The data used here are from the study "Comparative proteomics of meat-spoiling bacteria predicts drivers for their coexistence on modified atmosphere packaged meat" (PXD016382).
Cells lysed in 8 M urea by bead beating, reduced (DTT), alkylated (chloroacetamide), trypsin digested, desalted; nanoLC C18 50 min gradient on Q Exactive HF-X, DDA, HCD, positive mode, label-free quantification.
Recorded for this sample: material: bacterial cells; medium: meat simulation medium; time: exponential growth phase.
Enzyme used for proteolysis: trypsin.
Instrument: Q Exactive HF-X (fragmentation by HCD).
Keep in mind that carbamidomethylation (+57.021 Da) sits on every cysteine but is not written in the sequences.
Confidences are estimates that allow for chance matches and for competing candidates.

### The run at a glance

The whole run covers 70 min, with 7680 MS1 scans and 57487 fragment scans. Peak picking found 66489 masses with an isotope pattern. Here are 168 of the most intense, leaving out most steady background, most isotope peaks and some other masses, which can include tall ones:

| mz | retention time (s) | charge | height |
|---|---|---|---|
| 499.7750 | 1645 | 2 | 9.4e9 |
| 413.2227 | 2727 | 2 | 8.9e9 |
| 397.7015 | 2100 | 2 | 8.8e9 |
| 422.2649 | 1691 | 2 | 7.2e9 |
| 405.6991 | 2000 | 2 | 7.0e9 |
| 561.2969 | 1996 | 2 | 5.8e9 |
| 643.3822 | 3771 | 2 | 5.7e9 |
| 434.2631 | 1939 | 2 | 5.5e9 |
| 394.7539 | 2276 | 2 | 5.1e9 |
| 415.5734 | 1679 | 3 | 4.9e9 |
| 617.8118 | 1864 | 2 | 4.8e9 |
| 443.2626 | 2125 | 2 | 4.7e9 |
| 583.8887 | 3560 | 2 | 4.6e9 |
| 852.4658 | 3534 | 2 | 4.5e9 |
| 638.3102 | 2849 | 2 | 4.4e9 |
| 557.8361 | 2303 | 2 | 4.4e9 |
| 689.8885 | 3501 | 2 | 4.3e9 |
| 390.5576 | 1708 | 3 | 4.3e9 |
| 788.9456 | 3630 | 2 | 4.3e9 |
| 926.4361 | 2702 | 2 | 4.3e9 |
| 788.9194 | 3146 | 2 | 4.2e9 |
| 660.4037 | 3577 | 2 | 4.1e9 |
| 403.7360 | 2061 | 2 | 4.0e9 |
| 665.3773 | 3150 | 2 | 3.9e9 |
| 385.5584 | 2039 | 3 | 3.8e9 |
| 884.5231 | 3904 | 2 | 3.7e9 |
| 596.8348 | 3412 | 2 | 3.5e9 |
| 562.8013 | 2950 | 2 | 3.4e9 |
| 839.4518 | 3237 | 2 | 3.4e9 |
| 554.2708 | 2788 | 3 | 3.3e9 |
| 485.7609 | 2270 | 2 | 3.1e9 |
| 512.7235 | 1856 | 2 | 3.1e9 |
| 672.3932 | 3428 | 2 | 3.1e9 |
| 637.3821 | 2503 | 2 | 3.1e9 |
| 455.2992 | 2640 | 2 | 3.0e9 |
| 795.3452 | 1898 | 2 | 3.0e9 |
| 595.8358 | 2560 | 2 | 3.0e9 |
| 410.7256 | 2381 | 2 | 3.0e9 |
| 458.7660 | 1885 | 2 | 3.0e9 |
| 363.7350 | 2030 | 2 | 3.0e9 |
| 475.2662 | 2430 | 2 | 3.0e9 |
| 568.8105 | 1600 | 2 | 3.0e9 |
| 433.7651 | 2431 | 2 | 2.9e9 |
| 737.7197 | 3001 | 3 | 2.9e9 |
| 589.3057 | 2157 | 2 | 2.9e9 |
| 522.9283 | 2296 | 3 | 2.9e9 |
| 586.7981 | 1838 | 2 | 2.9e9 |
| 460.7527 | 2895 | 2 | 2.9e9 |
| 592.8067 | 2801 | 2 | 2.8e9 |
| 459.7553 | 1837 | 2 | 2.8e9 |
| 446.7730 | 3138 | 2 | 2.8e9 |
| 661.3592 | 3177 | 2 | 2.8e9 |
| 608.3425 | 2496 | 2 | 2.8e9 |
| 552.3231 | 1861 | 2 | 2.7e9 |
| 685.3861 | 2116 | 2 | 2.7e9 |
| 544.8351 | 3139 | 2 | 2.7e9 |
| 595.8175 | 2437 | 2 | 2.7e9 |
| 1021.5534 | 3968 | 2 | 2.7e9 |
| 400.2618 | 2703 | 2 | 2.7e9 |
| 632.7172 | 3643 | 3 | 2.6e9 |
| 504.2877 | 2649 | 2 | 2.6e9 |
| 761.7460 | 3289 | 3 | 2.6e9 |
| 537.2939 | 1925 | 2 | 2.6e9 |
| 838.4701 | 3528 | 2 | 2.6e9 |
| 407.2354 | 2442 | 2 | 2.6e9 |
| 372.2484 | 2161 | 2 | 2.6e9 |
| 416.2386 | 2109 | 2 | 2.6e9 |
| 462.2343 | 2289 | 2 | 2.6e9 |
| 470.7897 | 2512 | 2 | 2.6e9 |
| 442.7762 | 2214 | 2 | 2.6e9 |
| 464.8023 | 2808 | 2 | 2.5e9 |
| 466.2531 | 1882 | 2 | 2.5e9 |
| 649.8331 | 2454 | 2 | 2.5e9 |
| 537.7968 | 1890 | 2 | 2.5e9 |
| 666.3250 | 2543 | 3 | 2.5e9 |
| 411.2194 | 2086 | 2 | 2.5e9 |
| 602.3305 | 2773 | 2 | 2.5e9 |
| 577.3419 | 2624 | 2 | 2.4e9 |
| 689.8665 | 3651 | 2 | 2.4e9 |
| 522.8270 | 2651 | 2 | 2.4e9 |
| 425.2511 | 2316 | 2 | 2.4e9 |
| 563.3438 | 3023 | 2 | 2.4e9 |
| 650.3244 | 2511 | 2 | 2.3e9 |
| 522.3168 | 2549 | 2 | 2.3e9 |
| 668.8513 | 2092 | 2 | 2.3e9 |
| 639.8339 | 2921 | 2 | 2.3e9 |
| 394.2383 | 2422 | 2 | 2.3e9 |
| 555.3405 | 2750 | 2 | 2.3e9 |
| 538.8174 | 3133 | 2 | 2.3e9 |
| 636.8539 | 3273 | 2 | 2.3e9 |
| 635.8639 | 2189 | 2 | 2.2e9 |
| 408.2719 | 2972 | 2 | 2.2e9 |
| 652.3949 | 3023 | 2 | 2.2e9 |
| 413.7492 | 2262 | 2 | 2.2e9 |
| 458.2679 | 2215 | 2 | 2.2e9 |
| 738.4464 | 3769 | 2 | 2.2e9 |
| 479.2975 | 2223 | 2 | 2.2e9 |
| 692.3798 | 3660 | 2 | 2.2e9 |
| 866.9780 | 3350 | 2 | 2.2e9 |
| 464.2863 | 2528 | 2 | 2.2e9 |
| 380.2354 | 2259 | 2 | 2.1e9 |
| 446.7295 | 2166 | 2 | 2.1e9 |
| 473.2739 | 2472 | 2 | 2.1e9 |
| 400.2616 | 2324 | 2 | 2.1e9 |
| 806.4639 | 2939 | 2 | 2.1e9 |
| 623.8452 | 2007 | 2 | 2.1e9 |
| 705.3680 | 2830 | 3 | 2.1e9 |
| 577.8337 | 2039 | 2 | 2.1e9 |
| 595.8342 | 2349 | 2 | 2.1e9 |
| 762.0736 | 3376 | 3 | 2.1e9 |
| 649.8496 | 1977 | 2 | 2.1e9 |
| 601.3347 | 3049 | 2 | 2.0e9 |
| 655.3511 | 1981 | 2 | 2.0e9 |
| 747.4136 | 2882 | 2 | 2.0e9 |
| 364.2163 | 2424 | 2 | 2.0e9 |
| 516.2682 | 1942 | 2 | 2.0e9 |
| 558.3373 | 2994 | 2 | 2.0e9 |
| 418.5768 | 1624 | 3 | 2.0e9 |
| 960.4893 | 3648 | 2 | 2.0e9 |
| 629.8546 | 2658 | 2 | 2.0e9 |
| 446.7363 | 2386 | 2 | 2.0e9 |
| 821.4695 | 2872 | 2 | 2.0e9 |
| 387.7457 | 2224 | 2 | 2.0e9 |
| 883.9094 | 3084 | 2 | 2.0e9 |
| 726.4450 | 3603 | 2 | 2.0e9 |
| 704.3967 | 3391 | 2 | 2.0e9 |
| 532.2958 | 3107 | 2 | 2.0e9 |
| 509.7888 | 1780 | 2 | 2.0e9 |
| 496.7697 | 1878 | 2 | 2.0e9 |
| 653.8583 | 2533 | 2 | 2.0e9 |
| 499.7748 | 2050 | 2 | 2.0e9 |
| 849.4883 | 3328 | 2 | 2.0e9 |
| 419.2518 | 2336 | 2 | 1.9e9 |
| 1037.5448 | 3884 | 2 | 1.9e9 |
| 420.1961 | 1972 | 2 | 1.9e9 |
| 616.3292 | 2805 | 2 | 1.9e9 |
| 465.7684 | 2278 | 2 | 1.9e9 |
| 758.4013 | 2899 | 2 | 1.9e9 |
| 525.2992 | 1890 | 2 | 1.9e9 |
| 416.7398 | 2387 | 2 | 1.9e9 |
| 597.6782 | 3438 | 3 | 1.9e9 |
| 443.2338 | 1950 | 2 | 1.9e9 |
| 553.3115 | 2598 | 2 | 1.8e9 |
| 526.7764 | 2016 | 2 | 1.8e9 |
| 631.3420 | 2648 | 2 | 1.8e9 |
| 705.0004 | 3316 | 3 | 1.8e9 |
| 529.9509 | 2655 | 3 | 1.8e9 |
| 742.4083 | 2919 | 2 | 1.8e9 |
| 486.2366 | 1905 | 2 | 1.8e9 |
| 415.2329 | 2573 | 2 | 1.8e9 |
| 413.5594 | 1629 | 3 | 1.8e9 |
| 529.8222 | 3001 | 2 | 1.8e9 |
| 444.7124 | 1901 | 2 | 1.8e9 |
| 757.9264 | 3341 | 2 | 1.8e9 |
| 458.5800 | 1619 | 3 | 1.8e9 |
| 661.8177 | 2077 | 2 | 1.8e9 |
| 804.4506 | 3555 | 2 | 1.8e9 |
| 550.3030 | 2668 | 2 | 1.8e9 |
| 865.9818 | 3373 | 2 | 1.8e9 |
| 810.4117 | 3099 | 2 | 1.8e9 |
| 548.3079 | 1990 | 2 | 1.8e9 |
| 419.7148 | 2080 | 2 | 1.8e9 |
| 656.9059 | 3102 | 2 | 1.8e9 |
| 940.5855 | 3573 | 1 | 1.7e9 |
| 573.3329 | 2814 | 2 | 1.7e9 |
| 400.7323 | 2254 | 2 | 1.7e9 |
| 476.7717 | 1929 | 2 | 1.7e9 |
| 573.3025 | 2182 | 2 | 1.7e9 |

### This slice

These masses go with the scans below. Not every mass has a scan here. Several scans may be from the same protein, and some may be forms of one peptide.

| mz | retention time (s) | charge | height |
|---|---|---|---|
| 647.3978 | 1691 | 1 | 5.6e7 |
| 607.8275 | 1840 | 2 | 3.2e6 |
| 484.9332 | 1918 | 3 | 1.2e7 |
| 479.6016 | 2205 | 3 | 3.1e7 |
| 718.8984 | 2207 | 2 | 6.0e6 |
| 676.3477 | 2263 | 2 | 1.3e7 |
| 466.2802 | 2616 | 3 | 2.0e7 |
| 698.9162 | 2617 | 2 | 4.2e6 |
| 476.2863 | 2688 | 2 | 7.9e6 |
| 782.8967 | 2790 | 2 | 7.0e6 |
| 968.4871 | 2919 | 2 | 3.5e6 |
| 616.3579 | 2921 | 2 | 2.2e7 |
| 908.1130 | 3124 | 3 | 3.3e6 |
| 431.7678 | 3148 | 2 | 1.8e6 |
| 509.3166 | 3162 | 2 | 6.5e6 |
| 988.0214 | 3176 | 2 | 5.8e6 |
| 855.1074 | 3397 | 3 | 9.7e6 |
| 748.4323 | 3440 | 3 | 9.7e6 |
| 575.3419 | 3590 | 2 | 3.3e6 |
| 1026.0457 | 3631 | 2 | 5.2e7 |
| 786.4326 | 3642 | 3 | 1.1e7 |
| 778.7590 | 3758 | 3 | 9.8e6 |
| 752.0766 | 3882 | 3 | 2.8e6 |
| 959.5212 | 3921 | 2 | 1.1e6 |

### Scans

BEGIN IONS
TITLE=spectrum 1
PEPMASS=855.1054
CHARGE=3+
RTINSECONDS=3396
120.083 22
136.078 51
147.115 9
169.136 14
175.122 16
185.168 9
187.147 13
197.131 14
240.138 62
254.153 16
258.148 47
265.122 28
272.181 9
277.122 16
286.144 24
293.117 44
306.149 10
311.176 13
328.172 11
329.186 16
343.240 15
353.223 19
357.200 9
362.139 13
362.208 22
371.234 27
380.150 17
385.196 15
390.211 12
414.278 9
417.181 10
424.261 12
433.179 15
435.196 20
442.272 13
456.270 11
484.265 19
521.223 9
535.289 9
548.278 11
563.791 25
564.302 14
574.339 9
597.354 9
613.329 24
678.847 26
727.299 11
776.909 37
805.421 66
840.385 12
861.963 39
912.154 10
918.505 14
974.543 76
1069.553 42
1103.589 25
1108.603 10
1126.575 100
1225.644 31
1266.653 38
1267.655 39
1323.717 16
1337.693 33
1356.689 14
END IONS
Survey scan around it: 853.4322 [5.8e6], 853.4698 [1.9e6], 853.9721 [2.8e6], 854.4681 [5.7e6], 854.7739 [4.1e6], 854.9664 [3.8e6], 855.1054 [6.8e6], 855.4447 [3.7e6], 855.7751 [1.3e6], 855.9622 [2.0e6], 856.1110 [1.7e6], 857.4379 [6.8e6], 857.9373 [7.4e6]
Call: YESAFEIIGPVMVGPSSSHTAGAVR via the M+1 peak
Confidence: very high
Peak identities: y(12) = 1126.58, y(17)(2+) = 805.42, imm. Y = 136.08, b(2) = 293.12, y(11) = 1069.55, y(18)(2+) = 861.96, y(16)(2+) = 776.91, y(13) = 1225.64, a(2) = 265.12, y(14)(2+) = 678.85, y(12)(2+) = 563.79, y(13)(2+) = 613.33, imm. F = 120.08, internal ESAF = 435.20, internal PVMVG = 484.27, b(3) = 380.15, internal GPV = 254.15, internal FE = 277.12, y(1) = 175.12, b(4)-H2O = 433.18, internal GPVM = 385.20, y(14) = 1356.69, internal PV-CO = 169.14, internal PV = 197.13, y(19)(2+) = 918.51, b(3)-H2O = 362.14, b(7) = 840.39, internal FEI = 390.21, b(6) = 727.30, internal PVM = 328.17, internal SAF = 306.15, y(6) = 574.34

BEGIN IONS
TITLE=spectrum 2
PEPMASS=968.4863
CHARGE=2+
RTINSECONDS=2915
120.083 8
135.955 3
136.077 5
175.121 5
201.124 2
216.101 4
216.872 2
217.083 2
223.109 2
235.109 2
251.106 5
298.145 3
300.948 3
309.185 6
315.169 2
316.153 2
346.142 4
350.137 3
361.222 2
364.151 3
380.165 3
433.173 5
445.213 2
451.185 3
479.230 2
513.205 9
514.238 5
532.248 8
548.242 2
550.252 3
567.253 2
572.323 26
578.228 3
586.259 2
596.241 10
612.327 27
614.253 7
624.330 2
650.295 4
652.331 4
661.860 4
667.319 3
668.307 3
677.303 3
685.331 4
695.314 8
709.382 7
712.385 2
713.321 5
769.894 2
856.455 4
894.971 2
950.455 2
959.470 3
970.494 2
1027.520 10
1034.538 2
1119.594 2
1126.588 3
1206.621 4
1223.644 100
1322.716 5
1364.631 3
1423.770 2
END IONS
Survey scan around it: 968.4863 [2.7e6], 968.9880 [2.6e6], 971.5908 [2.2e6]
Call: YSFDTVPVGNFHPNSVR
Confidence: very high
Peak identities: y(11) = 1223.64, y(11)(2+) = 612.33, y(5) = 572.32, b(5)-H2O = 596.24, y(9) = 1027.52, b(4) = 513.21, b(6)-H2O = 695.31, imm. F = 120.08, y(6) = 709.38, b(5) = 614.25, y(1) = 175.12, b(2) = 251.11, y(12) = 1322.72, imm. Y = 136.08, b(6) = 713.32, y(11)-NH3 = 1206.62, a(6) = 685.33, internal PVGNFH = 652.33, y(12)(2+) = 661.86, y(7) = 856.46, internal SFD = 350.14, b(12) = 1364.63, internal SFDT = 451.19, y(10) = 1126.59, b(3)-H2O = 380.17, internal DTV-H2O = 298.15, prec-H2O(2+) = 959.47, y(13) = 1423.77, y(13)(2+) = 712.39, internal SF = 235.11, y(8) = 970.49, y(14)(2+) = 769.89, y(3) = 361.22, internal TV = 201.12, a(2) = 223.11, a(5) = 586.26, internal DTV = 316.15, internal DT = 217.08

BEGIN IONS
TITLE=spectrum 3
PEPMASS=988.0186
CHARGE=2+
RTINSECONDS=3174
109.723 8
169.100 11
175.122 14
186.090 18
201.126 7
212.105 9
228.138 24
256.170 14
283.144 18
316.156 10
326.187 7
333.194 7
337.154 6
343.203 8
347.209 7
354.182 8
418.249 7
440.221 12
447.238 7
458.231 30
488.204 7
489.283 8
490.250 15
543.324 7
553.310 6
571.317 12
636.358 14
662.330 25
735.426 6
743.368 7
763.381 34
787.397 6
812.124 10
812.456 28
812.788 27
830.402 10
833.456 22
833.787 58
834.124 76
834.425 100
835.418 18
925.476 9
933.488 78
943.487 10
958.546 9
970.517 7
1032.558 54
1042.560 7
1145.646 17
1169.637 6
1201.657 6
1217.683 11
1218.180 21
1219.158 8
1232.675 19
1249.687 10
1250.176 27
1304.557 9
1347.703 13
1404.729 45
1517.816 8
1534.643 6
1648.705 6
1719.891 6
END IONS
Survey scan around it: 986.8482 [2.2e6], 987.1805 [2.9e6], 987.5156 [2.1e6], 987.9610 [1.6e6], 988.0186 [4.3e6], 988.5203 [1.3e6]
Call: AAISDLGDSLVVATSQNSAR
Confidence: very high
Peak identities: y(8) = 834.43, y(9) = 933.49, y(10) = 1032.56, y(14) = 1404.73, y(7) = 763.38, b(5) = 458.23, y(6) = 662.33, y(12) = 1232.68, y(11) = 1145.65, y(1) = 175.12, b(3) = 256.17, y(13) = 1347.70, b(5)-H2O = 440.22, b(6) = 571.32, internal ISD = 316.16, b(9) = 830.40, b(10) = 943.49, b(10)-H2O = 925.48, y(15) = 1517.82, b(4) = 343.20, y(4) = 447.24, b(11) = 1042.56, internal IS = 201.13, b(8) = 743.37, a(6) = 543.32, y(3) = 333.19, y(17) = 1719.89, b(6)-H2O = 553.31

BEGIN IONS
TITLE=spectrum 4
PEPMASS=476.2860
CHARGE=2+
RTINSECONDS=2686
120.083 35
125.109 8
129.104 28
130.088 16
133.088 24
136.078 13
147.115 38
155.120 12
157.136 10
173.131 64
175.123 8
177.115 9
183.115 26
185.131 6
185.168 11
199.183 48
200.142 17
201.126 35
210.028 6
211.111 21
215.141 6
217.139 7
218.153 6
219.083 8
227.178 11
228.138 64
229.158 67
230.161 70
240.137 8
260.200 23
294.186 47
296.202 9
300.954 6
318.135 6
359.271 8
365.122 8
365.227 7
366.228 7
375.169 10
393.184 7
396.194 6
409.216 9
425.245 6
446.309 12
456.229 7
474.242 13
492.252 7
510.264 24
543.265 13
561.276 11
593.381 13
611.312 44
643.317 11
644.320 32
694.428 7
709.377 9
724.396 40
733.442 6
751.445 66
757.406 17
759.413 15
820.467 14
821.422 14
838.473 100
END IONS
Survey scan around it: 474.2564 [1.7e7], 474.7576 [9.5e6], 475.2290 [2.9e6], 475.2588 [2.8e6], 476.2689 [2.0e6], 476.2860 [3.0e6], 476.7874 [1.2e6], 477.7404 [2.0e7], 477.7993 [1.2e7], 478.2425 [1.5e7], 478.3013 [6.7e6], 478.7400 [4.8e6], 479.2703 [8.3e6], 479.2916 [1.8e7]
Call: LSGTFSVIK
Confidence: very high
Peak identities: y(8) = 838.47, y(7) = 751.45, a(2) = 173.13, y(1) = 147.12, b(2) = 201.13, imm. F = 120.08, y(1)-H2O = 129.10, b(2)-H2O = 183.12, y(2) = 260.20, y(1)-NH3 = 130.09, y(8)-H2O = 820.47, b(3)-H2O = 240.14, y(3) = 359.27, internal SGTF = 393.18, y(6) = 694.43, y(4)-NH3(2+) = 215.14

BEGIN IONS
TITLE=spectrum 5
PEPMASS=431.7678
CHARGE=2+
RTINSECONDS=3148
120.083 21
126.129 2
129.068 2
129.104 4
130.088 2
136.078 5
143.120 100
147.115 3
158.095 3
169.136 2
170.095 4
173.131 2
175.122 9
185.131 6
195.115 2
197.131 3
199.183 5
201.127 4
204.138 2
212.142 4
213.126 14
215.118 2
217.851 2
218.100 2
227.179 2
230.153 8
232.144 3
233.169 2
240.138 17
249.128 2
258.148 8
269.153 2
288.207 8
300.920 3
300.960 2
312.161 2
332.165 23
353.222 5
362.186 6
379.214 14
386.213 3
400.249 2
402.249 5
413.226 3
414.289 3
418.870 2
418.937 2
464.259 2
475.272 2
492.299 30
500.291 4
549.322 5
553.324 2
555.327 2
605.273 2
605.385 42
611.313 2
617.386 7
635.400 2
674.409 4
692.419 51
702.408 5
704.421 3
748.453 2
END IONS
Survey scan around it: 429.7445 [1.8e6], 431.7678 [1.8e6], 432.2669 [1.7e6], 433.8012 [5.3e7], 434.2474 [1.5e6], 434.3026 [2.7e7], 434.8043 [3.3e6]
Call: KEIFLGR
Confidence: moderate
Peak identities: y(5) = 605.39, y(4) = 492.30, imm. F = 120.08, b(2)-H2O = 240.14, y(1) = 175.12, b(2) = 258.15, a(2) = 230.15, b(3)-H2O = 353.22, b(4)-H2O = 500.29, y(1)-NH3 = 158.10, y(2) = 232.14, y(4)-NH3 = 475.27, y(2)-NH3 = 215.12

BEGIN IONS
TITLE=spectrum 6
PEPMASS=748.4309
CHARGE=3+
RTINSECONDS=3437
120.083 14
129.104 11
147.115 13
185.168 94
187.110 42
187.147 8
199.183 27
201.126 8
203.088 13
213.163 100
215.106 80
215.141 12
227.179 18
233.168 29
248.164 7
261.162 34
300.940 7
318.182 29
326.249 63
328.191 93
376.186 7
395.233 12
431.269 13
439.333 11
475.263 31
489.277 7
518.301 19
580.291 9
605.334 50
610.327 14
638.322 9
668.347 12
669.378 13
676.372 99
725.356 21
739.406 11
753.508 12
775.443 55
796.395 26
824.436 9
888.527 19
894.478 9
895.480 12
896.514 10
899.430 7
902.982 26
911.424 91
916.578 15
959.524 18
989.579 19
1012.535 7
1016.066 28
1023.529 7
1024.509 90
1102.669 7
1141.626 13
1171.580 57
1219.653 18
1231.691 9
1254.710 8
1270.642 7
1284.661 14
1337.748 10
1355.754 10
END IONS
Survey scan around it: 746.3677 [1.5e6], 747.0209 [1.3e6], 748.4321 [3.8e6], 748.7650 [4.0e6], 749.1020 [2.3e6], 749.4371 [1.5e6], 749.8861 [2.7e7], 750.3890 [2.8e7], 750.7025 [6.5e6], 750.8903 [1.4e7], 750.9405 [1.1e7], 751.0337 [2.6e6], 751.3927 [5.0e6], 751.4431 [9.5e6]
Call: VILISEDNKELTLVASSLGGGK
Confidence: very high
Peak identities: b(2) = 213.16, y(8) = 676.37, a(2) = 185.17, b(3) = 326.25, y(9) = 775.44, y(7) = 605.33, y(2)-NH3 = 187.11, y(3) = 261.16, y(4) = 318.18, y(20)(2+) = 1016.07, internal IL-CO = 199.18, y(18)(2+) = 902.98, y(10) = 888.53, y(11) = 989.58, y(6) = 518.30, y(19)(2+) = 959.52, internal IL = 227.18, b(12)-H2O(2+) = 669.38, b(10) = 1141.63, y(5) = 431.27, y(1) = 147.12, internal LT = 215.14, b(4) = 439.33, y(1)-H2O = 129.10, b(12)-H2O = 1337.75, b(12) = 1355.75, internal LT-CO = 187.15, b(11) = 1254.71, internal IS = 201.13, y(12) = 1102.67

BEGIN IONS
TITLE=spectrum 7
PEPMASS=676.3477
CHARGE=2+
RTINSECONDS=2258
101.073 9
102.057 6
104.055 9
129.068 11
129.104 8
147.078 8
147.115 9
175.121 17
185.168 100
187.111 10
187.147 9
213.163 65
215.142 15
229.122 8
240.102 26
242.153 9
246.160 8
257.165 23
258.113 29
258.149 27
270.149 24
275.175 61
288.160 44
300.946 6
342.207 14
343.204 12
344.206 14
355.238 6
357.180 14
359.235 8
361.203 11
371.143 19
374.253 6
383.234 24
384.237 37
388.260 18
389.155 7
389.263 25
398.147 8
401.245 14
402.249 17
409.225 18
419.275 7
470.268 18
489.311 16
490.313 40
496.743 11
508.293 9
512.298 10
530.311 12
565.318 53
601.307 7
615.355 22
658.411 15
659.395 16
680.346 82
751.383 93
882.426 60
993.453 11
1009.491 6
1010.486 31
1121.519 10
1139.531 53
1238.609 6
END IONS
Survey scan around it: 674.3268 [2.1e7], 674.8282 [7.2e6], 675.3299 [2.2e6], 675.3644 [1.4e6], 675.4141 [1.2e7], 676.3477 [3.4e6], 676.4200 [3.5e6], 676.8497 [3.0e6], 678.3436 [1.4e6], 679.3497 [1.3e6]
Call: IVEQMAN(deam)GVYAR
Confidence: very high
Peak identities: a(2) = 185.17, y(7) = 751.38, y(6) = 680.35, b(2) = 213.16, y(8) = 882.43, y(10) = 1139.53, y(5) = 565.32, y(9) = 1010.49, internal EQ = 258.11, internal EQ-H2O = 240.10, internal EQM-H2O = 371.14, y(3) = 409.23, b(4) = 470.27, y(1) = 175.12, internal VEQ = 357.18, b(3) = 342.21, y(9)-NH3 = 993.45, y(10)-H2O = 1121.52, imm. Q = 101.07, y(4) = 508.29, imm. M = 104.06, y(2) = 246.16, internal VE = 229.12, b(5) = 601.31, internal EQM = 389.16, imm. E = 102.06, y(11) = 1238.61

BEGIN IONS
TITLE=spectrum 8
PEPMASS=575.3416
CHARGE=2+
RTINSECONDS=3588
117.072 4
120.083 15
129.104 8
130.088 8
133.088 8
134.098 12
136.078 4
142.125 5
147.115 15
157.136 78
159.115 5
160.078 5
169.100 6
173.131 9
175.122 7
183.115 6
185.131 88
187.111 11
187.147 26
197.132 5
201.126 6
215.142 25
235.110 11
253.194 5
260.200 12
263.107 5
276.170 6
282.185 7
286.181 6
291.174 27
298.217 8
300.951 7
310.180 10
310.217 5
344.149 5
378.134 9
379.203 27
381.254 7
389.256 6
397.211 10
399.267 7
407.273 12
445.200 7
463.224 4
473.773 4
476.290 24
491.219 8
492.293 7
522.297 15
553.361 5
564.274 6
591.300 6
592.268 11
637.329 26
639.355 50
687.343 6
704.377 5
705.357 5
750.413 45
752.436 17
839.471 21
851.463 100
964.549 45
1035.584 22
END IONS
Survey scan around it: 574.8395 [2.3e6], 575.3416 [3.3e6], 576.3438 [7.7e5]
Call: LAITIDDFIK via the M+1 peak
Confidence: very high
Peak identities: y(7) = 851.46, b(2) = 185.13, a(2) = 157.14, y(6) = 750.41, y(8) = 964.55, y(5) = 637.33, internal IT-CO = 187.15, internal IT = 215.14, y(9) = 1035.58, y(4) = 522.30, imm. F = 120.08, y(1) = 147.12, y(3) = 407.27, y(2) = 260.20, internal DF-CO = 235.11, internal DDF = 378.13, y(1)-NH3 = 130.09, y(1)-H2O = 129.10, b(3) = 298.22, internal IDDF = 491.22, internal TIDD = 445.20, b(4)-H2O = 381.25, b(4) = 399.27, internal AIT = 286.18, internal DF = 263.11, internal IT-H2O = 197.13, internal IDD = 344.15, y(8)-H2O(2+) = 473.77

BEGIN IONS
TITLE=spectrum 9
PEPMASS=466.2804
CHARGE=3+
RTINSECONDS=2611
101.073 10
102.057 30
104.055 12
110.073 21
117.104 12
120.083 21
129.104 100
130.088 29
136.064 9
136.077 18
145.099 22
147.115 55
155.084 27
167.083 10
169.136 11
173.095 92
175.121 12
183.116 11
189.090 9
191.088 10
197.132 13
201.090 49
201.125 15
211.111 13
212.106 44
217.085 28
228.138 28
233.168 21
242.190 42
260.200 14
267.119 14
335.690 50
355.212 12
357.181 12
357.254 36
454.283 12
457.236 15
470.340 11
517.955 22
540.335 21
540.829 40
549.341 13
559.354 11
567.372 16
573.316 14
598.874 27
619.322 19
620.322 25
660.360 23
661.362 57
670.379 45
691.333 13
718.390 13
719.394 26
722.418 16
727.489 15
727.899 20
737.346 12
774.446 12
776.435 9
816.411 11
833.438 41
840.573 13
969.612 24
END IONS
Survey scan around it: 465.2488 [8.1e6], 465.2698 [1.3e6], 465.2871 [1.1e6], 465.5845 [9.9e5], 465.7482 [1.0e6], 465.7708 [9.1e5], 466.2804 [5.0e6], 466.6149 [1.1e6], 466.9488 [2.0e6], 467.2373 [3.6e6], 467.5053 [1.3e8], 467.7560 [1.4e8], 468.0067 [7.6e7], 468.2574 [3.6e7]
Call: AEVQEIEKLPLK
Confidence: very high
Peak identities: y(1)-H2O = 129.10, a(2) = 173.10, y(1) = 147.12, b(2) = 201.09, y(2)-H2O = 242.19, y(9)-NH3(2+) = 540.83, y(3) = 357.25, imm. E = 102.06, y(1)-NH3 = 130.09, y(10)(2+) = 598.87, y(8) = 969.61, y(9)-H2O(2+) = 540.34, y(6) = 727.49, y(2) = 260.20, y(7) = 840.57, y(9)(2+) = 549.34, internal EVQ = 357.18, y(4) = 470.34, imm. Q = 101.07

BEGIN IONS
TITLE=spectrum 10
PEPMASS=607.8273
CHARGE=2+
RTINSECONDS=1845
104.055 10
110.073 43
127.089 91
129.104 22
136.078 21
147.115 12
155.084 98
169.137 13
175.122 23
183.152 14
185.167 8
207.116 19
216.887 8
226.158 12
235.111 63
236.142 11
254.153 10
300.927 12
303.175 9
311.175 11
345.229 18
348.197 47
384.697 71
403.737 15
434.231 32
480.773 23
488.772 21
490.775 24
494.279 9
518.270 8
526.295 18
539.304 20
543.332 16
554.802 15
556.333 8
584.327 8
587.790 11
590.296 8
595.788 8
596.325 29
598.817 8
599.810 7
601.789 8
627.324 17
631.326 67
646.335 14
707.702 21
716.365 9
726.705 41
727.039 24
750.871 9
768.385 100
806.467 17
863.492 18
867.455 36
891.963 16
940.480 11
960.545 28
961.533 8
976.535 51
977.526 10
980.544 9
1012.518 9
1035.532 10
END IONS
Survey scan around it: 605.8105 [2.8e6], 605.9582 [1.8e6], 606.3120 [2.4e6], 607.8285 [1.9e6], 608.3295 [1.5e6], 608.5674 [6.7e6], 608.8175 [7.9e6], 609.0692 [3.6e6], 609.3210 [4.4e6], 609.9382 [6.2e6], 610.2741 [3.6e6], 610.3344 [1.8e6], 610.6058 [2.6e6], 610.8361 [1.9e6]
Call: YAIVHGNDAVR
Confidence: very high
Peak identities: y(7) = 768.39, y(7)(2+) = 384.70, y(6) = 631.33, b(2) = 235.11, b(3) = 348.20, imm. H = 110.07, y(8) = 867.46, y(8)(2+) = 434.23, y(9)(2+) = 490.78, y(1) = 175.12, imm. Y = 136.08, a(2) = 207.12, y(3) = 345.23, y(10)(2+) = 526.30, y(9) = 980.54, b(5) = 584.33, a(5) = 556.33, prec-H2O(2+) = 598.82

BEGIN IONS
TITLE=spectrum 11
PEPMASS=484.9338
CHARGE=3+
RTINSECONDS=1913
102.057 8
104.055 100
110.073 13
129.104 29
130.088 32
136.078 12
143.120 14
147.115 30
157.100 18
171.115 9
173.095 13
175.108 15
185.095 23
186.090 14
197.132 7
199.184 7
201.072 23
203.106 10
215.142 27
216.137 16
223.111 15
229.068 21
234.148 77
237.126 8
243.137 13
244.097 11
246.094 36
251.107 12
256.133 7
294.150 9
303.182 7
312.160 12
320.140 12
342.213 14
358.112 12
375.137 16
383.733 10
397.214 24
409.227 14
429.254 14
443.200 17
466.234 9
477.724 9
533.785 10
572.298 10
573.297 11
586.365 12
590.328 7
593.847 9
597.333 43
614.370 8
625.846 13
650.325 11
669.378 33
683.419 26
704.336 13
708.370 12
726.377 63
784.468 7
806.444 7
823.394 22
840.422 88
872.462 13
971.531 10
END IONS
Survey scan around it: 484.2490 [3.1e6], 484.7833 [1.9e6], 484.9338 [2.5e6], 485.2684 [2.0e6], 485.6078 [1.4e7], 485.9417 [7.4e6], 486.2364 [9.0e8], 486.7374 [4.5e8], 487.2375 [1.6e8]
Call: TTAIIM(ox)HPSPVNR
Confidence: high
Peak identities: imm. M = 104.06, y(6) = 669.38, b(2)-H2O = 185.10, a(2) = 175.11, y(11)(2+) = 625.85, imm. H = 110.07, b(2) = 203.11, y(9)(2+) = 533.79, y(11)-CH4SO(2+) = 593.85, y(10)(2+) = 590.33, b(3)-H2O = 256.13, y(7) = 806.44

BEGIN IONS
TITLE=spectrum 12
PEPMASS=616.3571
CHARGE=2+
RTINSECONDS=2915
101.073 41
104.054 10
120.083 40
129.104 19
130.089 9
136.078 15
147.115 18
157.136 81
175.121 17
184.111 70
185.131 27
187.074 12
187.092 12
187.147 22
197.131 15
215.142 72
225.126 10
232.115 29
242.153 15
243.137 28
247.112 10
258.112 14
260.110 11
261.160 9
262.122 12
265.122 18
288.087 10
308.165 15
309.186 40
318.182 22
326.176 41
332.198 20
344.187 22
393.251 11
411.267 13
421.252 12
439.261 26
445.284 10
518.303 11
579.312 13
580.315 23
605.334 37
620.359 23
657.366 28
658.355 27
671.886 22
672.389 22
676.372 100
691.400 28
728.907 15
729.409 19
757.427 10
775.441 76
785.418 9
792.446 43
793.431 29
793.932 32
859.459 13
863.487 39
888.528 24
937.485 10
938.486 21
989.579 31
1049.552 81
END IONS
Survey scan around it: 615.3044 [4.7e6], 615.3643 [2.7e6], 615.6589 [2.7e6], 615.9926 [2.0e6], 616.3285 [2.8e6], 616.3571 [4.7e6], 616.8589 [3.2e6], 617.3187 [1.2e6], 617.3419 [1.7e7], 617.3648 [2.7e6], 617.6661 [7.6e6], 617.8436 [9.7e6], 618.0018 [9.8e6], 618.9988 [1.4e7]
Against scan 6, this peptide measures about 1011.57 Da lighter. The peaks in common include scan 6's y(3), y(4), y(6), y(7), y(8), y(9), y(10) and y(11). Shifted by that mass: that scan's b(11) to 243.14 (b(2) here), b(12) to 344.19 (b(3) here).
Call: ELTLVASSLGGGK
Confidence: very high
Peak identities: y(8) = 676.37, y(9) = 775.44, a(2) = 215.14, b(3)-H2O = 326.18, y(7) = 605.33, y(11) = 989.58, b(2) = 243.14, y(8)-H2O = 658.36, b(4)-H2O = 439.26, y(10) = 888.53, y(4) = 318.18, b(3) = 344.19, y(1)-H2O = 129.10, y(1) = 147.12, y(6) = 518.30, b(2)-H2O = 225.13, y(9)-H2O = 757.43, y(1)-NH3 = 130.09, y(3) = 261.16
Apparently also in the isolation window: AIGEATAANFLR, 2+, precursor 617.34. Ions: y(1) = 175.12, b(2) = 185.13, b(3) = 242.15, y(5) = 620.36, y(6) = 691.40, y(7) = 792.45, y(8) = 863.49, y(10) = 1049.55

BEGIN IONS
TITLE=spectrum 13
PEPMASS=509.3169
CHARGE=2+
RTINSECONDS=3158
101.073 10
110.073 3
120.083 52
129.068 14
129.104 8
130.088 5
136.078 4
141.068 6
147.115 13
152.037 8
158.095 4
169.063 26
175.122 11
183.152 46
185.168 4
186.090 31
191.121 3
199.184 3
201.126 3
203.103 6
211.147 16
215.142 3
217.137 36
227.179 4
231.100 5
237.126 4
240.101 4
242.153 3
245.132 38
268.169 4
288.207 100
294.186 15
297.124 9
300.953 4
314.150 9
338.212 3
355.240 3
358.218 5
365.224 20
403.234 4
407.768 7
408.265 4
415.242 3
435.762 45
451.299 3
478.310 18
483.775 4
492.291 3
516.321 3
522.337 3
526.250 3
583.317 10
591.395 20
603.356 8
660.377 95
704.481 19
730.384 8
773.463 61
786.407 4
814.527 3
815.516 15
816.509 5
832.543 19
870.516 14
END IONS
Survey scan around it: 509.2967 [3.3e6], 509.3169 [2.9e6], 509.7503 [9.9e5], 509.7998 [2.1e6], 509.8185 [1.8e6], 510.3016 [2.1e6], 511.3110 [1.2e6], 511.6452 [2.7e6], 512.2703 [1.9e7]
Call: GQQLLLAFK
Confidence: very high
Peak identities: imm. F = 120.08, b(2) = 186.09, b(2)-NH3 = 169.06, y(5) = 591.40, y(3) = 365.22, y(7) = 832.54, y(6) = 704.48, y(4) = 478.31, y(2) = 294.19, y(7)-NH3 = 815.52, y(1) = 147.12, imm. Q = 101.07, b(3)-NH3 = 297.12, b(3) = 314.15, y(1)-H2O = 129.10, y(1)-NH3 = 130.09, a(2) = 158.10, y(7)-NH3(2+) = 408.27, internal QLL = 355.24
Apparently also in the isolation window: FPIGSIDIR, 2+, precursor 509.30. Ions: y(1) = 175.12, b(2) = 245.13, y(2) = 288.21, b(3) = 358.22, y(3) = 403.23, b(4) = 415.24, y(4) = 516.32, y(5) = 603.36, y(6) = 660.38, b(7) = 730.38, y(7) = 773.46, y(8) = 870.52

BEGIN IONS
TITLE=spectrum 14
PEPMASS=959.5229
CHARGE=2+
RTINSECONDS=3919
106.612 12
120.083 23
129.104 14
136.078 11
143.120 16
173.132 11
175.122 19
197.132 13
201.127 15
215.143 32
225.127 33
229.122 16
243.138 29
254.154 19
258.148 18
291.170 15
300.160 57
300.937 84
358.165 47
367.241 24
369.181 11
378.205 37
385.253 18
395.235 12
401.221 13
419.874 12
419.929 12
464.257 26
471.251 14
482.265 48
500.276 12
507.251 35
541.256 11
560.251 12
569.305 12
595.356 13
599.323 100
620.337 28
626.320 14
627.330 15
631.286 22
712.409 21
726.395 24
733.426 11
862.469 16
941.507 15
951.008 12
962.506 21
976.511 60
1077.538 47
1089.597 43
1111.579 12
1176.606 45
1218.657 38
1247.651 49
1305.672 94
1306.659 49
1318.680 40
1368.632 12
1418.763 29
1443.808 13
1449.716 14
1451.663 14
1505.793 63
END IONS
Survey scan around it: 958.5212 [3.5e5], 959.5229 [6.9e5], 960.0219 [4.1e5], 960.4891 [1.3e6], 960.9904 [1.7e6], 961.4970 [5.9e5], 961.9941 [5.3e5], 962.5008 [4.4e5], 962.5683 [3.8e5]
Call: ELGLSLSEINELLESGSK
Confidence: very high
Peak identities: y(12) = 1305.67, y(14) = 1505.79, y(9) = 976.51, b(3) = 300.16, b(5)-H2O = 482.27, y(10) = 1089.60, y(4) = 378.21, y(5) = 507.25, b(2)-H2O = 225.13, a(2) = 215.14, y(13) = 1418.76, b(2) = 243.14, y(6) = 620.34, internal GLS = 258.15, y(8) = 862.47, y(3) = 291.17, y(1)-H2O = 129.10, b(6)-H2O = 595.36, b(5) = 500.28, b(4)-H2O = 395.24, prec-NH3(2+) = 951.01, y(7) = 733.43
Apparently also in the isolation window: IDELMAAVDSYIPTPER, 2+, precursor 960.49. Ions: y(1) = 175.12, b(2) = 229.12, b(3) = 358.17, y(3) = 401.22, b(4) = 471.25, y(5) = 599.32, y(6) = 712.41, y(8) = 962.51, y(9) = 1077.54, y(10) = 1176.61, y(11) = 1247.65, y(12) = 1318.68

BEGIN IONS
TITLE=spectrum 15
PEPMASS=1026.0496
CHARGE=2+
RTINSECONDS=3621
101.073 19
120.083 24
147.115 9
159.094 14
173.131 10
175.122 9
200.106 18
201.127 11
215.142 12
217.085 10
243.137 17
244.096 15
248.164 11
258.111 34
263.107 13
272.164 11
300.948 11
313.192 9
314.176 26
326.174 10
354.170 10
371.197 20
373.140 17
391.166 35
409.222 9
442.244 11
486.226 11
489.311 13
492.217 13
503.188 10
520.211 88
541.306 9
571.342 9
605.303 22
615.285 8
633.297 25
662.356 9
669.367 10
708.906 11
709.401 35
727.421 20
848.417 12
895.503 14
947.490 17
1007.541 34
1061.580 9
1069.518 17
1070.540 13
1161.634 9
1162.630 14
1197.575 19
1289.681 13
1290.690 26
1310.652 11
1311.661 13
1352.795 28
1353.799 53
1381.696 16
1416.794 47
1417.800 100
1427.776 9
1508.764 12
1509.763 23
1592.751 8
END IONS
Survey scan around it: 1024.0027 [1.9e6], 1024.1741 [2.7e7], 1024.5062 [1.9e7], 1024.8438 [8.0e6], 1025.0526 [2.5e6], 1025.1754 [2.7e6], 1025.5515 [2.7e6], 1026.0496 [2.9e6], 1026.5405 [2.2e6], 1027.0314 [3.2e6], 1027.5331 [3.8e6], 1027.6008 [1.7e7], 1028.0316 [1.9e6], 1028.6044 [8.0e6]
Call: FDQEIPM(ox)VELTQILQTK via the M+2 peak
Confidence: high
Peak identities: y(12) 13C = 1417.80, b(4) = 520.21, y(12)-CH4SO 13C = 1353.80, y(12) = 1416.79, y(12)(2+) 13C = 709.40, b(3) = 391.17, y(12)-CH4SO = 1352.80, b(5) = 633.30, imm. F = 120.08, a(5) = 605.30, internal QEI = 371.20, imm. Q = 101.07, internal DQE = 373.14, b(2) = 263.11, y(4) = 489.31, a(4) = 492.22, internal DQEI = 486.23, y(12)(2+) = 708.91, y(2) = 248.16, b(4)-NH3 = 503.19, y(1) = 147.12, b(5)-H2O = 615.29

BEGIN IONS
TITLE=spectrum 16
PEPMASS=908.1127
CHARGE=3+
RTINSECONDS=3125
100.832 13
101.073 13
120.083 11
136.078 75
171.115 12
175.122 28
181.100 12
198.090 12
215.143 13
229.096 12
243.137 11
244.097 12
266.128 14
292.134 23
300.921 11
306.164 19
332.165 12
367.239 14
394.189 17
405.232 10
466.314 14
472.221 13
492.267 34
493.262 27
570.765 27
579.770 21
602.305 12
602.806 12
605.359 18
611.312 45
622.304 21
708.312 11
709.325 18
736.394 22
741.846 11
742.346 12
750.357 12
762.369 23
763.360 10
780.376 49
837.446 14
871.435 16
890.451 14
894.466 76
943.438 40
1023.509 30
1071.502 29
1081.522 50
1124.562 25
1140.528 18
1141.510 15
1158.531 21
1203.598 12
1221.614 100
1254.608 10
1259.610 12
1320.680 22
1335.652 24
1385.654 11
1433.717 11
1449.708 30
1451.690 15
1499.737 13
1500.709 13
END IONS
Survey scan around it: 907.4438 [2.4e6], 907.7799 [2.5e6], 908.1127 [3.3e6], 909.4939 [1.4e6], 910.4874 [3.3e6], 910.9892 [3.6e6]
Call: GAHGAVESAYQSINNPTEGTMLSVMR via the M+2 peak
Confidence: very high
Peak identities: y(11) = 1221.61, y(8) = 894.47, imm. Y = 136.08, b(9) = 780.38, y(11)(2+) = 611.31, b(10) = 943.44, y(4) = 492.27, y(13) = 1449.71, y(9) = 1023.51, b(11) = 1071.50, y(1) = 175.12, b(12)-H2O(2+) = 570.77, b(6) = 493.26, y(10) = 1124.56, y(12) = 1335.65, internal YQ = 292.13, b(9)-H2O = 762.37, y(6) = 736.39, b(12) = 1158.53, b(7) = 622.30, b(12)(2+) = 579.77, y(2) = 306.16, b(12)-H2O = 1140.53, y(5) = 605.36, b(5) = 394.19, b(12)-NH3 = 1141.51, y(7) = 837.45, b(3) = 266.13, b(10)(2+) = 472.22, a(2) = 101.07, b(15)-NH3(2+) 13C = 742.35, internal NN = 229.10, internal AV = 171.12, y(11)-H2O(2+) 13C = 602.81, b(15)(2+) = 750.36, y(11)-H2O = 1203.60, y(11)-H2O(2+) = 602.31, b(14) = 1385.65, b(15)-NH3(2+) = 741.85, y(3) = 405.23

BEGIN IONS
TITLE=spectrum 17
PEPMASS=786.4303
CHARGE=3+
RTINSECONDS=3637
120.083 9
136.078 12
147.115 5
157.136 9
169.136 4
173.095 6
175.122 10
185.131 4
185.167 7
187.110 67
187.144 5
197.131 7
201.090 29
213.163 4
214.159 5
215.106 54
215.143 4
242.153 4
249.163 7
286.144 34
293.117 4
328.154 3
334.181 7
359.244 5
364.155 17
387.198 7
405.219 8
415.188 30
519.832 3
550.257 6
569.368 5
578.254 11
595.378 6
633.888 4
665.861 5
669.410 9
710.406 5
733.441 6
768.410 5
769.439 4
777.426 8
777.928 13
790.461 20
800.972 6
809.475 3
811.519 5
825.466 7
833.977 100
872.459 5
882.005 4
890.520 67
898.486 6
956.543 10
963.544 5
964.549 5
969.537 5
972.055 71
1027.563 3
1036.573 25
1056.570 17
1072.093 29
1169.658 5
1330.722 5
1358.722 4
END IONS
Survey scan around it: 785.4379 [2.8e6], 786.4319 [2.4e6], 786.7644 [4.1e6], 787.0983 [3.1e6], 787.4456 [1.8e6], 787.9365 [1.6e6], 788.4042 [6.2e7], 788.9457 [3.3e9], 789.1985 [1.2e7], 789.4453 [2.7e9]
Call: DVAEYISNQAEVARPLLEAIR
Confidence: very high
Peak identities: y(15)(2+) = 833.98, y(17)(2+) = 972.06, y(16)(2+) = 890.52, a(2) = 187.11, b(2) = 215.11, b(3) = 286.14, b(4) = 415.19, y(19)(2+) = 1072.09, internal AE = 201.09, y(18)(2+) = 1036.57, y(14)(2+) = 790.46, internal AEY = 364.16, imm. Y = 136.08, b(5) = 578.25, y(1) = 175.12, internal AI-CO = 157.14, y(12)(2+) = 669.41, y(15)-NH3(2+) = 825.47, y(13)(2+) = 733.44, a(5) = 550.26, internal AE-CO = 173.10, y(7) = 811.52, y(3) = 359.24, y(17)-NH3(2+) = 963.54, y(10)(2+) = 569.37, y(11)(2+) = 633.89, y(16)-NH3(2+) = 882.01, internal AI = 185.13, internal EY = 293.12, y(18)-H2O(2+) = 1027.56, y(9)(2+) = 519.83

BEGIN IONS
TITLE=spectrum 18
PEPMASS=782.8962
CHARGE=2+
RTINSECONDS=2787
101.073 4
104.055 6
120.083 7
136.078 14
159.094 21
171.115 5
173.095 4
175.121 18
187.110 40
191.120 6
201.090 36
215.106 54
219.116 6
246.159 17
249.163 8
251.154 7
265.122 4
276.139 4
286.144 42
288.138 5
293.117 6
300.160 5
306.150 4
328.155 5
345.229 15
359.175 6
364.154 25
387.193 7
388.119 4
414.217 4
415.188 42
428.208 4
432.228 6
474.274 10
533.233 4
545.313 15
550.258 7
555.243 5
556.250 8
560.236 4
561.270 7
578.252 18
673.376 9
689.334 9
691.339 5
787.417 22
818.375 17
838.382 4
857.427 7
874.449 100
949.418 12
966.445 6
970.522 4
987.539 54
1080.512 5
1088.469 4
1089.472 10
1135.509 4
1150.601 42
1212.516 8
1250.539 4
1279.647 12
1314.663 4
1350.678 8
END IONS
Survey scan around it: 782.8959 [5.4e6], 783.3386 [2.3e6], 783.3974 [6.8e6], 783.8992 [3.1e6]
Against scan 17, the neutral mass is about 792.49 Da lighter. Recurring here: that scan's b(2), b(3), b(4), b(5) and y(1).
Call: DVAEYISNQAEVAR
Confidence: very high
Peak identities: y(8) = 874.45, y(9) = 987.54, b(2) = 215.11, y(10) = 1150.60, b(3) = 286.14, b(4) = 415.19, a(2) = 187.11, internal AE = 201.09, internal AEY = 364.15, y(7) = 787.42, y(1) = 175.12, b(5) = 578.25, y(2) = 246.16, y(3) = 345.23, y(5) = 545.31, imm. Y = 136.08, y(11) = 1279.65, y(4) = 474.27, y(6) = 673.38, y(12) = 1350.68, a(4) = 387.19, a(5) = 550.26, y(8)-NH3 = 857.43, internal EY = 293.12, internal VA = 171.12, b(6) = 691.34, internal VAE = 300.16, imm. Q = 101.07, internal EY-CO = 265.12, internal AE-CO = 173.10

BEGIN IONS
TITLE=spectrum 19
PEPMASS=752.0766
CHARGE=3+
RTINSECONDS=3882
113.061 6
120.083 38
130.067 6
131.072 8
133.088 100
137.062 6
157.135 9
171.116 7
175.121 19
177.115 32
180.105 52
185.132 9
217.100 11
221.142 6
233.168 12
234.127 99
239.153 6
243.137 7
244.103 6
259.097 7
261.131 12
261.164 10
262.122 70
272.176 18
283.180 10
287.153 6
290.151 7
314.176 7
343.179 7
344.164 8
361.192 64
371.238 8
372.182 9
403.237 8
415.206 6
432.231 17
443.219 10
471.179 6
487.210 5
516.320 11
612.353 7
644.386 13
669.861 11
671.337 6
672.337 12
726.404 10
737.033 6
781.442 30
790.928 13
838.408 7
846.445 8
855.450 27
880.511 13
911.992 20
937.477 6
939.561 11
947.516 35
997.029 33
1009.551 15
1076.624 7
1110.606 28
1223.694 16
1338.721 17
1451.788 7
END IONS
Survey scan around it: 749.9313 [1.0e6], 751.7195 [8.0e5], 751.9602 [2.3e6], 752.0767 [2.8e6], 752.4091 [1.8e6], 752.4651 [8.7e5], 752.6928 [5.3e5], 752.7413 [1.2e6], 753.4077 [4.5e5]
Call: NFVAIEELDLTEVHQLLDR
Confidence: very high
Peak identities: a(2) = 234.13, b(2) = 262.12, b(3) = 361.19, imm. F = 120.08, y(16)(2+) = 947.52, y(6) = 781.44, y(9) = 1110.61, y(14)(2+) = 855.45, y(15)(2+) = 911.99, y(1) = 175.12, b(4) = 432.23, y(11) = 1338.72, y(10) = 1223.69, y(8) = 1009.55, y(13)(2+) = 790.93, y(7) = 880.51, y(5) = 644.39, y(11)(2+) = 669.86, y(4) = 516.32, y(12)(2+) = 726.40, internal AIEE = 443.22, internal AI = 185.13, internal AI-CO = 157.14, internal IEE = 372.18, b(3)-NH3 = 344.16, y(14)-H2O(2+) = 846.45, y(3) = 403.24, b(3)-H2O = 343.18, y(5)-NH3(2+) = 314.18, internal VA = 171.12, y(2) = 290.15, y(10)(2+) = 612.35, internal IE = 243.14, internal EE = 259.10, b(4)-NH3 = 415.21, internal EELD = 487.21

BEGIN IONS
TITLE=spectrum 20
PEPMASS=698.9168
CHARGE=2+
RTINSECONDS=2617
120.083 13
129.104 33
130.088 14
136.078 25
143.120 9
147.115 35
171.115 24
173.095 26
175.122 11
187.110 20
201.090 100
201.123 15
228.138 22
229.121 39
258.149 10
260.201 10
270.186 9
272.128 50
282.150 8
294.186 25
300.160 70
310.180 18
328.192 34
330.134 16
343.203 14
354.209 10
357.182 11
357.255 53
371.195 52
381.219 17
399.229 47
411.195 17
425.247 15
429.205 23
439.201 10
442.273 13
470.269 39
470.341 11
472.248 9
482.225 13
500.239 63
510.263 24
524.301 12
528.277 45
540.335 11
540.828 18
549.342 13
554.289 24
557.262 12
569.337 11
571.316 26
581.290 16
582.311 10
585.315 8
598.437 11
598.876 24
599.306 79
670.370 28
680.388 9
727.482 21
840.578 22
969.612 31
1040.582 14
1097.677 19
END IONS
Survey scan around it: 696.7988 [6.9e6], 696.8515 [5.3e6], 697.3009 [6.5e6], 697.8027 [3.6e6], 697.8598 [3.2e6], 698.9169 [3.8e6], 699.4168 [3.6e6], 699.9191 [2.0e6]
Same neutral mass as scan 9, in a different charge state and at about the same time. Shared peaks include that scan's y(1), y(2), y(3), y(4), y(6), y(8), y(9)(2+) and y(10)(2+).
Call: AEVQEIEKLPLK
Confidence: very high
Peak identities: b(2) = 201.09, b(3) = 300.16, internal QEIE = 500.24, y(3) = 357.26, internal VQEI = 470.27, y(1) = 147.12, y(1)-H2O = 129.10, y(8) = 969.61, a(2) = 173.10, y(10)(2+) = 598.88, y(6) = 727.48, y(9) = 1097.68, y(9)-NH3(2+) = 540.83, b(4)-NH3 = 411.20, y(1)-NH3 = 130.09, b(9) = 1040.58, y(9)(2+) = 549.34, b(5) = 557.26, internal EVQ = 357.18, y(9)-H2O(2+) = 540.34, y(4) = 470.34, y(5) = 598.44, y(2) = 260.20, b(3)-H2O = 282.15

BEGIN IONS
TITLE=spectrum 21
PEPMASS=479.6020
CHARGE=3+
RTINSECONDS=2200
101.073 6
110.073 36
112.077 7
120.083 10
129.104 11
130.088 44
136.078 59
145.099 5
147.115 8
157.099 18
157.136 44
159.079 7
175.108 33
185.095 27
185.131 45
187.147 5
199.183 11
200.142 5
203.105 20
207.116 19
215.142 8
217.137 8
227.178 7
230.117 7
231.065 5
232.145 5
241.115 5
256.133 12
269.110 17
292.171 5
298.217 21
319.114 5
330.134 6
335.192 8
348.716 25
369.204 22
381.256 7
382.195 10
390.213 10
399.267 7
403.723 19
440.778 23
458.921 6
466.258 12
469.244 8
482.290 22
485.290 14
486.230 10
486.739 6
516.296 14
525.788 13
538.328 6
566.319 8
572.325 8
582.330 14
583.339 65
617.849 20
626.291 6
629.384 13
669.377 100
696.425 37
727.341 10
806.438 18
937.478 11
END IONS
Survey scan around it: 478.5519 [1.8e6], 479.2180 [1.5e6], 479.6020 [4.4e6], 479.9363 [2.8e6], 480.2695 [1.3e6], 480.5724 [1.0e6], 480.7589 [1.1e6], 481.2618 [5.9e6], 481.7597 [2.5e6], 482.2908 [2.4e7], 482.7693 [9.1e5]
Relative to scan 11, the neutral mass is about 16.00 Da lighter. The peaks in common include scan 11's b(2), y(6) and y(7). Moved by the same mass, divided by the ion's charge: scan 11's y(9)(2+) to 525.79, y(10)(2+) to 582.33, y(11)(2+) to 617.85.
Call: TTAIIMHPSPVNR
Confidence: very high
Peak identities: y(6) = 669.38, imm. H = 110.07, a(2) = 175.11, b(2)-H2O = 185.10, internal AII = 298.22, y(11)(2+) = 617.85, b(2) = 203.11, y(7)(2+) = 403.72, y(7) = 806.44, y(10)(2+) = 582.33, y(4) = 485.29, y(9)(2+) = 525.79, b(3)-H2O = 256.13, y(8) = 937.48, internal IMH = 382.20, y(8)(2+) = 469.24, y(6)(2+) = 335.19, y(5) = 572.33, internal TAII = 399.27

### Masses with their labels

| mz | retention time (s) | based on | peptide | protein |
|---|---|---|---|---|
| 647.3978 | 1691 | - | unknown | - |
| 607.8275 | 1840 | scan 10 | YAIVHGNDAVR | Fatty acid-binding protein DegV (A0A1D2LSL7) |
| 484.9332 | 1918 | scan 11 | TTAIIM(ox)HPSPVNR | pyrB |
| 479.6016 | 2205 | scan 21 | TTAIIMHPSPVNR | pyrB |
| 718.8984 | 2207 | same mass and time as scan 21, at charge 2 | TTAIIMHPSPVNR | pyrB |
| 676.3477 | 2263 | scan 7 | IVEQMAN(deam)GVYAR | pyrB |
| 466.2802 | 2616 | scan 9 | AEVQEIEKLPLK | sdaAB |
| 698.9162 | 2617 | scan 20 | AEVQEIEKLPLK | sdaAB |
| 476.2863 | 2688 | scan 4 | LSGTFSVIK | Fatty acid-binding protein DegV (A0A1D2LSL7) |
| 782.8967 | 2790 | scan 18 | DVAEYISNQAEVAR | YdhG-like domain-containing protein (A0A291BZT9) |
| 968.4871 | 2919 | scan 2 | YSFDTVPVGNFHPNSVR | sdaAB |
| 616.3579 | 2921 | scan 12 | ELTLVASSLGGGK | sdaAB |
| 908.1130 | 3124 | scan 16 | GAHGAVESAYQSINNPTEGTMLSVMR via the M+2 peak | Fatty acid-binding protein DegV (A0A1D2LSL7) |
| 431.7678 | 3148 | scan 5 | KEIFLGR (uncertain) | HTH merR-type domain-containing protein (A0A1D2LW98), if the peptide is right |
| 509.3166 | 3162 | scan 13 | GQQLLLAFK | Fatty acid-binding protein DegV (A0A1D2LSL7) |
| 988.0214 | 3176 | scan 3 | AAISDLGDSLVVATSQNSAR | Fatty acid-binding protein DegV (A0A1D2LSL7) |
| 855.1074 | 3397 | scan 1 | YESAFEIIGPVMVGPSSSHTAGAVR via the M+1 peak | sdaAB |
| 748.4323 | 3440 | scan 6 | VILISEDNKELTLVASSLGGGK | sdaAB |
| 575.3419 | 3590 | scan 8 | LAITIDDFIK via the M+1 peak | Fatty acid-binding protein DegV (A0A1D2LSL7) |
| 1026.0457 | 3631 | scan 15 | FDQEIPM(ox)VELTQILQTK via the M+2 peak | YdhG-like domain-containing protein (A0A291BZT9) |
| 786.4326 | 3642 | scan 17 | DVAEYISNQAEVARPLLEAIR | YdhG-like domain-containing protein (A0A291BZT9) |
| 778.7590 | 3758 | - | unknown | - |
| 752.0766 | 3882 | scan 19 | NFVAIEELDLTEVHQLLDR | pyrB |
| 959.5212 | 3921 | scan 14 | ELGLSLSEINELLESGSK | HTH merR-type domain-containing protein (A0A1D2LW98) |

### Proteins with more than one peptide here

- Scans 1, 2, 6, 9, 12 and 20: 5 peptides of L-serine deaminase (sdaAB, A0A1D2LHS0). These scans cover residues 3-27 and 92-142 of its 223 residues.
- Scans 3, 4, 8, 10, 13 and 16: 6 peptides of Fatty acid-binding protein DegV (BTBSAS_20165, A0A1D2LSL7). These scans cover residues 9-17, 103-138, 256-275, 405-413 and 544-554 of its 603 residues.
- Scans 7, 11, 19 and 21: 3 peptides of Aspartate carbamoyltransferase (pyrB, A0A1D2LD53). These scans cover residues 3-21, 244-256 and 272-283 of its 297 residues.
- Scans 15, 17 and 18: 3 peptides of YdhG-like domain-containing protein (CNY62_10255, A0A291BZT9). These scans cover residues 11-31 and 101-117 of its 129 residues.